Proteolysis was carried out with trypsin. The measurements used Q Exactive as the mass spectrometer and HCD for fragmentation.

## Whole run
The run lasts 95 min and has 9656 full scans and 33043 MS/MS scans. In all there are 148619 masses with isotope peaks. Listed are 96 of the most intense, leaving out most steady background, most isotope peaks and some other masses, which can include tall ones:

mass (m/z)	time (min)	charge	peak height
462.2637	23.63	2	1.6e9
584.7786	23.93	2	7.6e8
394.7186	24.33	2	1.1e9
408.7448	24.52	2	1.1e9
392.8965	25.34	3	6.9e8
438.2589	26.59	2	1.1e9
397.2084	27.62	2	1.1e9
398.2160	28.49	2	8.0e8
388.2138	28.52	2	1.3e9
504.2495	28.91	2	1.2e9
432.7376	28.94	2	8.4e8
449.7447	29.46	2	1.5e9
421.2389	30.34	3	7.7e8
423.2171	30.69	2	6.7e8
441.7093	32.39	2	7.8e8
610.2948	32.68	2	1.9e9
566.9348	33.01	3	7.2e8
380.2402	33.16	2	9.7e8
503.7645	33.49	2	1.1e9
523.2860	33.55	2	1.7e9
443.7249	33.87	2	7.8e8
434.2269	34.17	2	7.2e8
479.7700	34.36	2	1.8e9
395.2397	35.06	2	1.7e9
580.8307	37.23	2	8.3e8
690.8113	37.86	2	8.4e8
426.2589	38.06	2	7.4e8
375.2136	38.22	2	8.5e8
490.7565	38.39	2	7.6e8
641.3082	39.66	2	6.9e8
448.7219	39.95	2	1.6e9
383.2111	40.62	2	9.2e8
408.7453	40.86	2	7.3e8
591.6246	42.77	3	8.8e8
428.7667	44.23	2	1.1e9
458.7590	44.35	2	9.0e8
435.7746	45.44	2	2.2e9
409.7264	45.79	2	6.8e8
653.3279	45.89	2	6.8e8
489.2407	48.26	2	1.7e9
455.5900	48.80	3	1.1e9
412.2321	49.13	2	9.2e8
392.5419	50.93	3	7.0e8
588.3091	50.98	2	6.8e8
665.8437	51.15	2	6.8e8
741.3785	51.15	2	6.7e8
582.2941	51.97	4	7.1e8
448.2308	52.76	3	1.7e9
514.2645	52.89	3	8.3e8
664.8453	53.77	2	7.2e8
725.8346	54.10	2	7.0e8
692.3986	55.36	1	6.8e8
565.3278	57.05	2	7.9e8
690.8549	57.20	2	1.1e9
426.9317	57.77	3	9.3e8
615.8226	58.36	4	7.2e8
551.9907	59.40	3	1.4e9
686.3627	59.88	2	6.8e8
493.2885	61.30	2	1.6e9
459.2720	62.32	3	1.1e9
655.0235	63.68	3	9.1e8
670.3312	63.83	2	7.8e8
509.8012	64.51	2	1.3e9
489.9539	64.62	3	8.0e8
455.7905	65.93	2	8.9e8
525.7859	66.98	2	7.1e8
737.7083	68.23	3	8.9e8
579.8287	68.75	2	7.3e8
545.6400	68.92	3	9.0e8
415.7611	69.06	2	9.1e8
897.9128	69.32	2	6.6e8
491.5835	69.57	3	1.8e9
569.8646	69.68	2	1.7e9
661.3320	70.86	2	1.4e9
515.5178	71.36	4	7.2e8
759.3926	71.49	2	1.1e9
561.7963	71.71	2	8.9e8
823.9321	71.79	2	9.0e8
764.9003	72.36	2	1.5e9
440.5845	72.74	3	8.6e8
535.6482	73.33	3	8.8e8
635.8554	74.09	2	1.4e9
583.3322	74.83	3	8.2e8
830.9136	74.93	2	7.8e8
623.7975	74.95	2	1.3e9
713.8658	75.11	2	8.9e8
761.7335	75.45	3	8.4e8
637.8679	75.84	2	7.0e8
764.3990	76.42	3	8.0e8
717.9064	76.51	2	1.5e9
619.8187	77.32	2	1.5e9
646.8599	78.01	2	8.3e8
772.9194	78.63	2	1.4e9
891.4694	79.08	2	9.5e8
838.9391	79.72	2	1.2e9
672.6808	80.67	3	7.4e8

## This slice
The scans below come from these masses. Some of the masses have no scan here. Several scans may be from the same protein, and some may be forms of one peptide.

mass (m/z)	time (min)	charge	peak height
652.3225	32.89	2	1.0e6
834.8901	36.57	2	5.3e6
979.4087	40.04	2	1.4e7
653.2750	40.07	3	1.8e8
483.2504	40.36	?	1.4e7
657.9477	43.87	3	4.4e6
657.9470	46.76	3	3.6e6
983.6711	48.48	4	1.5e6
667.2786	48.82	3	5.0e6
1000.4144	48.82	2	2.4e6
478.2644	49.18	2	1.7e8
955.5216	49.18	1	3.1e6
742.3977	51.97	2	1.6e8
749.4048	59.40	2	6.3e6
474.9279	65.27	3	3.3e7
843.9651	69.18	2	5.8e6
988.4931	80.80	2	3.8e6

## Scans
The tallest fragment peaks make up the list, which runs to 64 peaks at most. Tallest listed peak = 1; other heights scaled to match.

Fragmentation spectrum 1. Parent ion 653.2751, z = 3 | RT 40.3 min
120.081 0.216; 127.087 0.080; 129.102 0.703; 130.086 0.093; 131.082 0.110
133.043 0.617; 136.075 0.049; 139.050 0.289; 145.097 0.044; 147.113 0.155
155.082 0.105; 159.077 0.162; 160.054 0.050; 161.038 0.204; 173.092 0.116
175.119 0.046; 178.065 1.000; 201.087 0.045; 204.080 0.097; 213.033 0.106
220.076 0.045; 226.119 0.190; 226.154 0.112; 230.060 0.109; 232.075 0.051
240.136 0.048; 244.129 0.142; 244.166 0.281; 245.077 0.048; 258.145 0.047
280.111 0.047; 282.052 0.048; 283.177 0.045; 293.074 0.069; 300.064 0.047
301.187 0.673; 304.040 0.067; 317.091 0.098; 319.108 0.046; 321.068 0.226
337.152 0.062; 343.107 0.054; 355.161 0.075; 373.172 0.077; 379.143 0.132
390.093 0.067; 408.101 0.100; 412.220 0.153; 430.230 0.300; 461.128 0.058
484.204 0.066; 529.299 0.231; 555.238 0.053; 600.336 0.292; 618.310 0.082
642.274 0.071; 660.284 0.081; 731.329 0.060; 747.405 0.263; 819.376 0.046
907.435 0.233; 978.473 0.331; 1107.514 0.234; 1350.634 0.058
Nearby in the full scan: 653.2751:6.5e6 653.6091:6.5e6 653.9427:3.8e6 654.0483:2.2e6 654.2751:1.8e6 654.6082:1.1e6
What each peak is: 147.11 (y1 +K), 244.17 (y2 +P), 301.19 (y3 +G), 430.23 (y4 +E), 529.30 (y5 +V), 600.34 (y6 +A), 747.41 (y7 +F), 907.44 (y8 +C[Carbamidomethyl]), 978.47 (y9 +A), 1107.51 (y10 +E), 618.31 (y11^2 +K), 1350.63 (y12 +D), 819.38 (y15^2 +SAE), 321.07 (b2 +C[Carbamidomethyl]C[Carbamidomethyl]), 408.10 (b3 +S), 129.10 (y1-H2O), 130.09 (y1-NH3), 226.15 (y2-H2O), 283.18 (y3-H2O), 412.22 (y4-H2O), 390.09 (b3-H2O), 461.13 (b4-H2O), 133.04 (a1), 293.07 (a2), 127.09 (int(GP-CO)), 131.08 (int(SA-CO)), 155.08 (int(GP)), 159.08 (int(SA)), 173.09 (int(AE-CO)), 201.09 (int(AE)), 204.08 (int(AC[Carbamidomethyl]-CO)), 232.08 (int(AC[Carbamidomethyl])), 240.14 (int(KE-H2O)), 244.13 (int(DK)), 245.08 (int(ED)), 258.15 (int(KE)), 319.11 (int(C[Carbamidomethyl]SA)), 355.16 (int(EDK-H2O)), 373.17 (int(EDK)), 379.14 (int(AC[Carbamidomethyl]F)), 120.08 (imm F)
Best candidate: C[Carbamidomethyl]C[Carbamidomethyl]SAEDKEAC[Carbamidomethyl]FAVEGPK, almost certain

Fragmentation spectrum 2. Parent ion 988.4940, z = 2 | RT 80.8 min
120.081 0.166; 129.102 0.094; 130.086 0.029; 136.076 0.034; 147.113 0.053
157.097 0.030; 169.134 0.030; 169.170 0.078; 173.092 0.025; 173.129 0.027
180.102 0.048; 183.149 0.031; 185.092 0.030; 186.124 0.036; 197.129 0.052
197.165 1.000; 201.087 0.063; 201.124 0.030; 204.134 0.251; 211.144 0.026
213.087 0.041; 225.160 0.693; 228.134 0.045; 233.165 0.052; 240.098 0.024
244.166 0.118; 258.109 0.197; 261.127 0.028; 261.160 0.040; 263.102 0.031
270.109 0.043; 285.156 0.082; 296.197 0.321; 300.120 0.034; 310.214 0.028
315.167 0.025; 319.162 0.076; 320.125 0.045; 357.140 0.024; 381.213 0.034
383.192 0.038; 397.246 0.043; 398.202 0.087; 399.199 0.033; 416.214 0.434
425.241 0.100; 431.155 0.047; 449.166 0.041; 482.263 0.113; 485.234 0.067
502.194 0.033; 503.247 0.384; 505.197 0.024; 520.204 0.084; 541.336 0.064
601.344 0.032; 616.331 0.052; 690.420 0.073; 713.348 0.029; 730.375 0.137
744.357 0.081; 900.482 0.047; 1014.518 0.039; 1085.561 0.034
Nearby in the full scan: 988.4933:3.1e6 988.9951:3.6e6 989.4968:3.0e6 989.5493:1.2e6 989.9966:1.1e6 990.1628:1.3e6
What each peak is: 147.11 (y1 +K), 204.13 (y2 +G), 319.16 (y3 +D), 416.21 (y4 +P), 503.25 (y5 +S), 616.33 (y6 +I), 730.38 (y7 +N), 900.48 (y9 +GI), 1014.52 (y10 +N), 1085.56 (y11 +A), 225.16 (b2 +[Delta:H(2)C(2)]-VV), 296.20 (b3 +A), 425.24 (b4 +E), 482.26 (b5 +G), 744.36 (b7 +FD), 129.10 (y1-H2O), 130.09 (y1-NH3), 186.12 (y2-H2O), 398.20 (y4-H2O), 485.23 (y5-H2O), 713.35 (y7-NH3), 197.17 (a2), 397.25 (a4), 157.10 (int(SP-CO)), 173.09 (int(AE-CO)), 173.13 (int(IS-CO)), 185.09 (int(SP)), 201.09 (int(AE)), 201.12 (int(IS)), 213.09 (int(PD)), 228.13 (int(IN)), 240.10 (int(AEG-H2O)), 258.11 (int(AEG)), 263.10 (int(FD)), 270.11 (int(PDG)), 285.16 (int(NGI)), 300.12 (int(SPD)), 315.17 (int(NIS)), 320.13 (int(GFD)), 357.14 (int(SPDG)), 399.20 (int(NGIN)), 449.17 (int(EGFD)), 120.08 (imm F)
Best candidate: [Delta:H(2)C(2)]-VVAEGFDFANGINISPDGK, highly likely

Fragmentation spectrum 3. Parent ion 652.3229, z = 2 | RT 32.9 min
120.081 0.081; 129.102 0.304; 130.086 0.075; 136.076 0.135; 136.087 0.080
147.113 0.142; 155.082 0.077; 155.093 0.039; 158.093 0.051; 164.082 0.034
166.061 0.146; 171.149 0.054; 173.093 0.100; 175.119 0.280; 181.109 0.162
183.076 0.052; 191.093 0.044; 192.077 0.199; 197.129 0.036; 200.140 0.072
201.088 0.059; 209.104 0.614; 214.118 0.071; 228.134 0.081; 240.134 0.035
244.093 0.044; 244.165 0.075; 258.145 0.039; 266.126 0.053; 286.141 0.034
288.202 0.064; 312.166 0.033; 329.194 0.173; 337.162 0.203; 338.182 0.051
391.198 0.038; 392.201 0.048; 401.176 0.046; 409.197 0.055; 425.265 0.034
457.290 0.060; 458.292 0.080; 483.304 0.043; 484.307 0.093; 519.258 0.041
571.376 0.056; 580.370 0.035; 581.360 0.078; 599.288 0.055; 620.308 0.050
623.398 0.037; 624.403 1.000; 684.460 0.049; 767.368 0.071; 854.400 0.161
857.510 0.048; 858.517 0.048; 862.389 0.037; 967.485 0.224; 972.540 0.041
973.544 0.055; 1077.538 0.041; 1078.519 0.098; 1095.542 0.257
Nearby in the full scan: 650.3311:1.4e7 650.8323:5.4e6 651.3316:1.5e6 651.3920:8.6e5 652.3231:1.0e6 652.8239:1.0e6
What each peak is: 175.12 (y1 +R), 519.26 (y4 +TNE), 620.31 (y5 +T), 767.37 (y6 +F), 854.40 (y7 +S), 967.49 (y8 +L), 1095.54 (y9 +Q), 209.10 (b2 +AH), 337.16 (b3 +Q), 158.09 (y1-NH3), 401.18 (y3-NH3), 1077.54 (y9-H2O), 1078.52 (y9-NH3), 191.09 (b2-H2O), 181.11 (a2), 120.08 (imm F)
Best candidate: AHQLSFTTNER, almost certain

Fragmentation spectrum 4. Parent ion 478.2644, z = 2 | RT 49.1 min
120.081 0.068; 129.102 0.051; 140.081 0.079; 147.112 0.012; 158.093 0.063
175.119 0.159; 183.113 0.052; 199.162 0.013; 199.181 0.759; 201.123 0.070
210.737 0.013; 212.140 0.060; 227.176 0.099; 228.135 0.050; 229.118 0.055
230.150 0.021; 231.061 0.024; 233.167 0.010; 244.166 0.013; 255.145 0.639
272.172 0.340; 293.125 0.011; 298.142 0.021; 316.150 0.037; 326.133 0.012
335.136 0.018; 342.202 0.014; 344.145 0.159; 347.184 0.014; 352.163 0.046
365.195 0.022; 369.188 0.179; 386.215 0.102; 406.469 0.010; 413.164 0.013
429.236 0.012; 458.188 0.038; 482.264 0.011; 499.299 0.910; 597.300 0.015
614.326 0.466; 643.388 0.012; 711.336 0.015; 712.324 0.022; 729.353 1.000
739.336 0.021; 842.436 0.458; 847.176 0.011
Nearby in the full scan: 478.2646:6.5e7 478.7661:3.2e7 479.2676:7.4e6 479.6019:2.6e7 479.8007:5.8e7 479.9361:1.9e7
What each peak is: 175.12 (y1 +R), 272.17 (y2 +P), 386.22 (y3 +N), 499.30 (y4 +L), 614.33 (y5 +D), 729.35 (y6 +D), 842.44 (y7 +L), 227.18 (b2 +IL), 342.20 (b3 +D), 158.09 (y1-NH3), 255.15 (y2-NH3), 369.19 (y3-NH3), 597.30 (y5-NH3), 711.34 (y6-H2O), 712.32 (y6-NH3), 199.18 (a2), 201.12 (int(LD-CO)), 228.14 (int(LN)), 229.12 (int(LD)), 231.06 (int(DD)), 344.15 (int(LDD)), 458.19 (int(DDLN))
Best candidate: ILDDLNPR, almost certain

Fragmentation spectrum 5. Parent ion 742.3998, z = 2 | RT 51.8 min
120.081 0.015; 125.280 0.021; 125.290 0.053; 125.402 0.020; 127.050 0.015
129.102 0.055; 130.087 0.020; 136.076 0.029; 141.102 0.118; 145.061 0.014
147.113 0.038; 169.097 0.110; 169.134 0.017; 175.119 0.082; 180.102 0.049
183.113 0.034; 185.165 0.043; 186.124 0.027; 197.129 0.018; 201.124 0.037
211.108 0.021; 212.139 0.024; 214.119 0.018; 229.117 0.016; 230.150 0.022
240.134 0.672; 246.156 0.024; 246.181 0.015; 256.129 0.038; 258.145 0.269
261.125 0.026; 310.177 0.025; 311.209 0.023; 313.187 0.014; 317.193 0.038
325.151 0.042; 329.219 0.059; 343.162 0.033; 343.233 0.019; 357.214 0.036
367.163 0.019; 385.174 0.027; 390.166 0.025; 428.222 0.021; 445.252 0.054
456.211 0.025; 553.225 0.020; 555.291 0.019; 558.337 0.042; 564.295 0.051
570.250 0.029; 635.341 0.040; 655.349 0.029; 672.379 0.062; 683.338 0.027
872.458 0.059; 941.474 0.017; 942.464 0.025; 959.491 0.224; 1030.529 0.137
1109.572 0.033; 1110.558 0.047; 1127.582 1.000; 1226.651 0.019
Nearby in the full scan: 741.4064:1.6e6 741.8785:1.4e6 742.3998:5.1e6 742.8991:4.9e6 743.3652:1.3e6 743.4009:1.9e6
What each peak is: 175.12 (y1 +R), 246.16 (y2 +A), 317.19 (y3 +A), 445.25 (y4 +Q), 558.34 (y5 +L), 672.38 (y6 +N), 872.46 (y8 +EA), 959.49 (y9 +S), 1030.53 (y10 +A), 1127.58 (y11 +P), 564.30 (y11^2), 1226.65 (y12 +V), 145.06 (b2 +GS), 258.15 (b3 +L), 357.21 (b4 +V), 428.22 (y4-NH3), 655.35 (y6-NH3), 941.47 (y9-H2O), 942.46 (y9-NH3), 1109.57 (y11-H2O), 1110.56 (y11-NH3), 555.29 (y11-H2O^2), 127.05 (b2-H2O), 240.13 (b3-H2O), 230.15 (a3), 329.22 (a4), 141.10 (int(PA-CO)), 169.10 (int(PA)), 169.13 (int(VP-CO)), 183.11 (int(SL-H2O)), 197.13 (int(VP)), 201.12 (int(SL)), 256.13 (int(PAS)), 313.19 (int(LQA)), 385.17 (int(PASE)), 456.21 (int(PASEA)), 570.25 (int(PASEAN))
Best candidate: GSLVPASEANLQAAR, almost certain

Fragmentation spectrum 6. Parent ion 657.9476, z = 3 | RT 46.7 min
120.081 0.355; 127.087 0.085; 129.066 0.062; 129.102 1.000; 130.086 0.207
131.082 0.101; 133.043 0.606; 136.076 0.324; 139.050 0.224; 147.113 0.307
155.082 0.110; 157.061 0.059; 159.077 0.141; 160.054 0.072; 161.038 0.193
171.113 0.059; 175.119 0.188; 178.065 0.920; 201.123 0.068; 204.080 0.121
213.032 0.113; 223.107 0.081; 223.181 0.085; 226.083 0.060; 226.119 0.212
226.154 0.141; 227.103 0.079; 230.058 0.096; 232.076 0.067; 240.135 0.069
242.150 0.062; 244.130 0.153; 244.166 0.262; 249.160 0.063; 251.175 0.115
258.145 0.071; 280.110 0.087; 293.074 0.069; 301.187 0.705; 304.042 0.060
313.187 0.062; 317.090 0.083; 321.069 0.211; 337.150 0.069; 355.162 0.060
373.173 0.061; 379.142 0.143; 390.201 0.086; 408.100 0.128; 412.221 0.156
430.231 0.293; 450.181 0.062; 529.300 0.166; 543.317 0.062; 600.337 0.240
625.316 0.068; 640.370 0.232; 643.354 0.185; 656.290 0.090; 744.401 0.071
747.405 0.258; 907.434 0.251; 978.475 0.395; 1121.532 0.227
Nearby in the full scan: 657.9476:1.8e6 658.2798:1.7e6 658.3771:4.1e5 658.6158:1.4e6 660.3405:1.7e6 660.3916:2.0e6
Relative to scan 1, the neutral mass is about 14.02 Da heavier. Recurring here: that scan's y2, y3, y4, y5, y6, y7, y8 and y9. Shifted by that mass, divided by the ion's charge: that scan's y10 to 1121.53, y11^2 to 625.32.
What each peak is: 147.11 (y1 +K), 244.17 (y2 +P), 301.19 (y3 +G), 430.23 (y4 +E), 529.30 (y5 +V), 600.34 (y6 +A), 747.41 (y7 +F), 907.43 (y8 +C[Carbamidomethyl]), 978.48 (y9 +A), 1121.53 (y10 +E[Methyl]), 625.32 (y11^2 +K), 321.07 (b2 +C[Carbamidomethyl]C[Carbamidomethyl]), 408.10 (b3 +S), 129.10 (y1-H2O), 130.09 (y1-NH3), 226.15 (y2-H2O), 412.22 (y4-H2O), 133.04 (a1), 293.07 (a2), 127.09 (int(GP-CO)), 131.08 (int(SA-CO)), 155.08 (int(GP)), 159.08 (int(SA)), 171.11 (int(AV)), 204.08 (int(AC[Carbamidomethyl]-CO)), 232.08 (int(AC[Carbamidomethyl])), 244.13 (int(DK)), 355.16 (int(EDK-H2O)), 373.17 (int(EDK)), 379.14 (int(AC[Carbamidomethyl]F)), 450.18 (int(AC[Carbamidomethyl]FA)), 120.08 (imm F)
Best candidate: C[Carbamidomethyl]C[Carbamidomethyl]SAEDKE[Methyl]AC[Carbamidomethyl]FAVEGPK, highly likely

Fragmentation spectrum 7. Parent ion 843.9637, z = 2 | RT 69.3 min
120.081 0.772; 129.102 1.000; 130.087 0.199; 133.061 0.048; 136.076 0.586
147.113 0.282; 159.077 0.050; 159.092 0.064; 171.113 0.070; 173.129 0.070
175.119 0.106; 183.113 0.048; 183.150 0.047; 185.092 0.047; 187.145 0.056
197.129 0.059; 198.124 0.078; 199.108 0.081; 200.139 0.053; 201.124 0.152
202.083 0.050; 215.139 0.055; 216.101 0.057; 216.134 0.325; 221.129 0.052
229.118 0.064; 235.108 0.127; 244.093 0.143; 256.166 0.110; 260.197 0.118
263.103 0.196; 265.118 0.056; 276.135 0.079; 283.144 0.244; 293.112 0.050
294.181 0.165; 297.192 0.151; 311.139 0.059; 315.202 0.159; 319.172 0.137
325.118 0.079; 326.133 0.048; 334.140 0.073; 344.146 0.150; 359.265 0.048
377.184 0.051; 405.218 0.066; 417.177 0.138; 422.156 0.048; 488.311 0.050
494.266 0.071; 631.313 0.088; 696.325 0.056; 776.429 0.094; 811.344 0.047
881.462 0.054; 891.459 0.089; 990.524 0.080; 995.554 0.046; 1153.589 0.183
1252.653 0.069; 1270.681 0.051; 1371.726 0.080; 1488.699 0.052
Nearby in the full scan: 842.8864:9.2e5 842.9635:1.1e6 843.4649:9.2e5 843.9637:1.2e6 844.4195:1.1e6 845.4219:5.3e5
What each peak is: 147.11 (y1 +K), 260.20 (y2 +L), 359.27 (y3 +V), 488.31 (y4 +E), 881.46 (y7 +TYE), 216.13 (b2 +SK), 315.20 (b3 +V), 129.10 (y1-H2O), 130.09 (y1-NH3), 1252.65 (y10-NH3), 198.12 (b2-H2O), 199.11 (b2-NH3), 297.19 (b3-H2O), 377.18 (int(TFQ)), 422.16 (int(YEE)), 120.08 (imm F), 136.08 (imm Y)
Best candidate: SKVTFQLTYEEVLK at M+2, highly likely

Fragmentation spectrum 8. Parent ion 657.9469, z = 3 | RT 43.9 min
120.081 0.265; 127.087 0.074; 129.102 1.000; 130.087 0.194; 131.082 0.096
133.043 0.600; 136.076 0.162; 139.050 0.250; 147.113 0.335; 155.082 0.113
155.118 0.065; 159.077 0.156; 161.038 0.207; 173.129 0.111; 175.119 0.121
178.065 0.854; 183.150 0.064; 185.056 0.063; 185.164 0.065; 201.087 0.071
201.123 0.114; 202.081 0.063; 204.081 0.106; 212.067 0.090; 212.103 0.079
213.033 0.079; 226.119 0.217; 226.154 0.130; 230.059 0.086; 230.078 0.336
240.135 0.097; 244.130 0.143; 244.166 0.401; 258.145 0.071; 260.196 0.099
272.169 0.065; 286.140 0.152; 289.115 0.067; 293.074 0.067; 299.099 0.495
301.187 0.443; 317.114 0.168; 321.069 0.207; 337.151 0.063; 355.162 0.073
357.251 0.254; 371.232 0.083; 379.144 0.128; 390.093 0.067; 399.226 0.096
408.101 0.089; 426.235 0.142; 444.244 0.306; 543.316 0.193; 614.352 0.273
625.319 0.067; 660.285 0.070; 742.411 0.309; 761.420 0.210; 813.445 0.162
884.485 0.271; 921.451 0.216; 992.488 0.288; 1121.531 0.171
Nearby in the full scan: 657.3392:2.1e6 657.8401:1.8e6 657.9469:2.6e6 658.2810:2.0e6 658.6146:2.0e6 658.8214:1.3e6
Same precursor as scan 6, but 3 min earlier. A modification may sit on another residue here, which would move the fragments between the two sites. Shared peaks include that scan's b2, b3, y1, y2, y3, y10 and y11^2.
What each peak is: 147.11 (y1 +K), 244.17 (y2 +P), 301.19 (y3 +G), 444.24 (y4 +E[Methyl]), 543.32 (y5 +V), 614.35 (y6 +A), 761.42 (y7 +F), 921.45 (y8 +C[Carbamidomethyl]), 992.49 (y9 +A), 1121.53 (y10 +E), 625.32 (y11^2 +K), 321.07 (b2 +C[Carbamidomethyl]C[Carbamidomethyl]), 408.10 (b3 +S), 129.10 (y1-H2O), 130.09 (y1-NH3), 226.15 (y2-H2O), 426.24 (y4-H2O), 390.09 (b3-H2O), 133.04 (a1), 293.07 (a2), 379.14 (int(AC[Carbamidomethyl]F)), 120.08 (imm F)
Best candidate: C[Carbamidomethyl]C[Carbamidomethyl]SAEDKEAC[Carbamidomethyl]FAVE[Methyl]GPK, highly likely

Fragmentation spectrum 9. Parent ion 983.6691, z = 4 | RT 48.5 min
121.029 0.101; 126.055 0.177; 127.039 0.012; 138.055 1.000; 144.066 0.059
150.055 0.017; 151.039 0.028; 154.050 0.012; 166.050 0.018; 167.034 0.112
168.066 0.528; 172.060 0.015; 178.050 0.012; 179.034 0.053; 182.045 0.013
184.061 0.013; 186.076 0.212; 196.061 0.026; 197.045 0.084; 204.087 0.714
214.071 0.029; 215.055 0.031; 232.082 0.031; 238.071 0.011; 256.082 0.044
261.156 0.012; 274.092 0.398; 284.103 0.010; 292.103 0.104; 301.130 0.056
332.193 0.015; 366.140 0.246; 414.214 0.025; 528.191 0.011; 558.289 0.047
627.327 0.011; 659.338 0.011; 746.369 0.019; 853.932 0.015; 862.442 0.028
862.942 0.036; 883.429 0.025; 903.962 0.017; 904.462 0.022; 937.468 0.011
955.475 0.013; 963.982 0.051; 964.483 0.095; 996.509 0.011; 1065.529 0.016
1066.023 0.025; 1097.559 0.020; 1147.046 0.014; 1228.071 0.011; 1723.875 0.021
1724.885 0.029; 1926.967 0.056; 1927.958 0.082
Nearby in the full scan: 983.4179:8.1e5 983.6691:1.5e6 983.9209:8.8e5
What each peak is: 261.16 (y2 +NK), 332.19 (y3 +A), 558.29 (y5 +PE), 659.34 (y6 +T), 746.37 (y7 +S), 883.43 (y8 +H), 996.51 (y9 +L), 1097.56 (y10 +T), 301.13 (b2 +YH), 414.21 (b3 +L), 627.33 (b5 +NV), 138.06 (ox HexNAc fragment), 144.07 (ox HexNAc fragment), 168.07 (ox HexNAc-2H2O), 186.08 (ox HexNAc-H2O), 204.09 (ox HexNAc), 274.09 (ox NeuAc-H2O), 292.10 (ox NeuAc), 366.14 (ox HexHexNAc), 528.19 (ox Hex2HexNAc), 862.44 (Y0^2), 963.98 (Y1^2), 1723.88 (Y0), 1926.97 (Y1), 862.94 (Y0^2 isotope), 964.48 (Y1^2 isotope), 1724.89 (Y0 isotope), 1927.96 (Y1 isotope)
Best candidate: YHLNVTLHSTPEANK with an N-glycan of about 2206 Da, composition not settled, taking the precursor as the M+2 isotope peak, highly likely

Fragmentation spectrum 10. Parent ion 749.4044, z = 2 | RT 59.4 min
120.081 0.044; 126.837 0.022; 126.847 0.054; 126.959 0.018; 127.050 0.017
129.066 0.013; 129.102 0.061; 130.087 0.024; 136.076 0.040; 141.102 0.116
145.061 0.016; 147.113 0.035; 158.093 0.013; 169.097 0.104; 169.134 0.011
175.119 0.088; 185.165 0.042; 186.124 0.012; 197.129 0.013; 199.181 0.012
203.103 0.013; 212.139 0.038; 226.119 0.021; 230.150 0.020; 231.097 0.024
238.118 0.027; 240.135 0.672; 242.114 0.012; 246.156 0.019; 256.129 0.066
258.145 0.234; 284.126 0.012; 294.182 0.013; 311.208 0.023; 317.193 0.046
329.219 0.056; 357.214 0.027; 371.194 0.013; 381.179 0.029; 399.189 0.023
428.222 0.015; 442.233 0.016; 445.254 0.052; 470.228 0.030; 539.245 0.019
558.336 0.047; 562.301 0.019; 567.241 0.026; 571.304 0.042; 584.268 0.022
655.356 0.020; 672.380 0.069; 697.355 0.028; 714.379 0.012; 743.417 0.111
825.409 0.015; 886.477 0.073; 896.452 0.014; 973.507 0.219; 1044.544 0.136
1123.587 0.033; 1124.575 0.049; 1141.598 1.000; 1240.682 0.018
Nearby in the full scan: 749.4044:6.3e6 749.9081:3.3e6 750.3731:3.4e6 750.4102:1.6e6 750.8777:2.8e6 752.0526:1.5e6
Against scan 5, this peptide measures about 14.01 Da heavier. Shared peaks include that scan's b3, b4, y1, y2, y3, y4, y5 and y6. Shifted by that mass, divided by the ion's charge: scan 5's y8 to 886.48, y9 to 973.51, y10 to 1044.54, y11 to 1141.60, y11^2 to 571.30.
What each peak is: 175.12 (y1 +R), 246.16 (y2 +A), 317.19 (y3 +A), 445.25 (y4 +Q), 558.34 (y5 +L), 672.38 (y6 +N), 743.42 (y7 +A), 886.48 (y8 +E[Methyl]), 973.51 (y9 +S), 1044.54 (y10 +A), 1141.60 (y11 +P), 571.30 (y11^2), 145.06 (b2 +GS), 258.15 (b3 +L), 357.21 (b4 +V), 158.09 (y1-NH3), 428.22 (y4-NH3), 655.36 (y6-NH3), 1123.59 (y11-H2O), 1124.58 (y11-NH3), 562.30 (y11-H2O^2), 127.05 (b2-H2O), 240.14 (b3-H2O), 230.15 (a3), 329.22 (a4), 141.10 (int(PA-CO)), 169.10 (int(PA)), 169.13 (int(VP-CO)), 197.13 (int(VP)), 203.10 (int(SE[Methyl]-CO)), 231.10 (int(SE[Methyl])), 238.12 (int(PAS-H2O)), 256.13 (int(PAS)), 399.19 (int(PASE[Methyl])), 442.23 (int(E[Methyl]ANL)), 470.23 (int(PASE[Methyl]A)), 584.27 (int(PASE[Methyl]AN))
Best candidate: GSLVPASE[Methyl]ANLQAAR, highly likely

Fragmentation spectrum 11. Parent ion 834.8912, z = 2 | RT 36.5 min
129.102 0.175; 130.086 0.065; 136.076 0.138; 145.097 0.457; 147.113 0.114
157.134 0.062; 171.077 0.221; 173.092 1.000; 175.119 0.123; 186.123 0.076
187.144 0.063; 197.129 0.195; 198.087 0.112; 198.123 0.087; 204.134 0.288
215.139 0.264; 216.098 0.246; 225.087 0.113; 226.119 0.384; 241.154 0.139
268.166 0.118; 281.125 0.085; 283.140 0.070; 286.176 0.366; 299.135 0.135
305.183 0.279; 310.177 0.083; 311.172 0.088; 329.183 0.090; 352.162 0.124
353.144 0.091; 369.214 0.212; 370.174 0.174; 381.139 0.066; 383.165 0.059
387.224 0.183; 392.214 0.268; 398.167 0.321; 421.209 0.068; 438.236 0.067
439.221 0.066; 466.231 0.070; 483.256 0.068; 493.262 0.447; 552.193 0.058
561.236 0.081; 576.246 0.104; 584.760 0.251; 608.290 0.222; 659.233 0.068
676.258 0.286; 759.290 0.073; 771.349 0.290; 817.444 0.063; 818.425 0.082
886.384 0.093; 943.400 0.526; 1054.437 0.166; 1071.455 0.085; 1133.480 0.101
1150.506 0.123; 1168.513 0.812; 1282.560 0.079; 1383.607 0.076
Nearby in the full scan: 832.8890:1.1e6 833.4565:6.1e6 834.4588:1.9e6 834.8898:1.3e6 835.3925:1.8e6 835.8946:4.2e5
What each peak is: 147.11 (y1 +K), 204.13 (y2 +G), 305.18 (y3 +T), 392.21 (y4 +S), 493.26 (y5 +T), 608.29 (y6 +D), 771.35 (y7 +Y), 886.38 (y8 +D), 943.40 (y9 +G), 1071.46 (y10 +Q), 1168.51 (y11 +P), 584.76 (y11^2), 1282.56 (y12 +N), 1383.61 (y13 +T), 173.09 (b2 +TA), 286.18 (b3 +I), 387.22 (b4 +T), 129.10 (y1-H2O), 130.09 (y1-NH3), 186.12 (y2-H2O), 1054.44 (y10-NH3), 1150.51 (y11-H2O), 576.25 (y11-NH3^2), 268.17 (b3-H2O), 369.21 (b4-H2O), 483.26 (b5-H2O), 145.10 (a2), 187.14 (int(IT-CO)), 197.13 (int(IT-H2O)), 198.09 (int(TN-H2O)), 198.12 (int(PQ-CO)), 215.14 (int(IT)), 216.10 (int(TN)), 226.12 (int(PQ)), 283.14 (int(PQG)), 311.17 (int(ITN-H2O)), 329.18 (int(ITN)), 398.17 (int(PQGD)), 676.26 (int(PQGDYD)), 136.08 (imm Y)
Best candidate: TAITNPQGDYDTSTGK, almost certain

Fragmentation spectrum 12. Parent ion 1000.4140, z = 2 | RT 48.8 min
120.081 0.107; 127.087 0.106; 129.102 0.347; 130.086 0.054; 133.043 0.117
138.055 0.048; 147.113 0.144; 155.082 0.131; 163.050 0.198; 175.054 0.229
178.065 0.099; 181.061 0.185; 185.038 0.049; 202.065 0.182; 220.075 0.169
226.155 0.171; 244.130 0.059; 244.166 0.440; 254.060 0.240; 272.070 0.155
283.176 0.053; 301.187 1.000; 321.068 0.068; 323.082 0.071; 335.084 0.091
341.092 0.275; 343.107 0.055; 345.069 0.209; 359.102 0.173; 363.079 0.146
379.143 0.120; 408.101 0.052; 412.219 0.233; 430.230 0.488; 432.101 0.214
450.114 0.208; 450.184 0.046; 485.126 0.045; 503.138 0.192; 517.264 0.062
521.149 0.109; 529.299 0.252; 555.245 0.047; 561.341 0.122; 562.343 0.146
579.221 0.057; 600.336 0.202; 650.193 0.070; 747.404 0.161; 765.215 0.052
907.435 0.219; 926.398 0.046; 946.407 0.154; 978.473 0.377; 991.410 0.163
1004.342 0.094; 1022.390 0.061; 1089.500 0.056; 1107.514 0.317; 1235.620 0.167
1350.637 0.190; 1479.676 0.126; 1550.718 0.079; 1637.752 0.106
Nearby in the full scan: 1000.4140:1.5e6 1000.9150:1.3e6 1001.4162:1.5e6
Relative to scan 1, the neutral mass is about 42.01 Da heavier. Recurring here: scan 1's y4, y5, y6, y7, y8, y9, y10 and y12. Moved by the same mass: that scan's b2 to 363.08, b3 to 450.11.
What each peak is: 147.11 (y1 +K), 244.17 (y2 +P), 301.19 (y3 +G), 430.23 (y4 +E), 529.30 (y5 +V), 600.34 (y6 +A), 747.40 (y7 +F), 907.44 (y8 +C[Carbamidomethyl]), 978.47 (y9 +A), 1107.51 (y10 +E), 1235.62 (y11 +K), 1350.64 (y12 +D), 1479.68 (y13 +E), 1550.72 (y14 +A), 1637.75 (y15 +S), 363.08 (b2 +[Acetyl]-C[Carbamidomethyl]C[Carbamidomethyl]), 450.11 (b3 +S), 521.15 (b4 +A), 650.19 (b5 +E), 765.22 (b6 +D), 129.10 (y1-H2O), 130.09 (y1-NH3), 226.16 (y2-H2O), 283.18 (y3-H2O), 412.22 (y4-H2O), 1089.50 (y10-H2O), 345.07 (b2-H2O), 432.10 (b3-H2O), 503.14 (b4-H2O), 1004.34 (b8-H2O), 175.05 (a1), 335.08 (a2), 991.41 (precursor-H2O^2), 127.09 (int(GP-CO)), 155.08 (int(GP)), 244.13 (int(DK)), 379.14 (int(AC[Carbamidomethyl]F)), 450.18 (int(AC[Carbamidomethyl]FA)), 120.08 (imm F), 133.04 (imm C(cam))
Best candidate: [Acetyl]-C[Carbamidomethyl]C[Carbamidomethyl]SAEDKEAC[Carbamidomethyl]FAVEGPK, highly likely

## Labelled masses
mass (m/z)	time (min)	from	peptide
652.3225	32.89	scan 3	AHQLSFTTNER
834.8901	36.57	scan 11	TAITNPQGDYDTSTGK
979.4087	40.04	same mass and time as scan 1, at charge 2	C[Carbamidomethyl]C[Carbamidomethyl]SAEDKEAC[Carbamidomethyl]FAVEGPK
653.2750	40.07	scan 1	C[Carbamidomethyl]C[Carbamidomethyl]SAEDKEAC[Carbamidomethyl]FAVEGPK
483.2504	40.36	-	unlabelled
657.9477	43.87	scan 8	C[Carbamidomethyl]C[Carbamidomethyl]SAEDKEAC[Carbamidomethyl]FAVE[Methyl]GPK
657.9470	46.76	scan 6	C[Carbamidomethyl]C[Carbamidomethyl]SAEDKE[Methyl]AC[Carbamidomethyl]FAVEGPK
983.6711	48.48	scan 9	YHLNVTLHSTPEANK with an N-glycan of about 2206 Da, composition not settled, taking the precursor as the M+2 isotope peak
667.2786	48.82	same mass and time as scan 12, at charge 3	[Acetyl]-C[Carbamidomethyl]C[Carbamidomethyl]SAEDKEAC[Carbamidomethyl]FAVEGPK
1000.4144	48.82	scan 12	[Acetyl]-C[Carbamidomethyl]C[Carbamidomethyl]SAEDKEAC[Carbamidomethyl]FAVEGPK
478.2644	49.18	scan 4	ILDDLNPR
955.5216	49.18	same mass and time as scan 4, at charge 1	ILDDLNPR
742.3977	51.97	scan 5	GSLVPASEANLQAAR
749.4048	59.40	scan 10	GSLVPASE[Methyl]ANLQAAR
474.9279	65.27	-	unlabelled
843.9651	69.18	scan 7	SKVTFQLTYEEVLK at M+2
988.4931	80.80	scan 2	[Delta:H(2)C(2)]-VVAEGFDFANGINISPDGK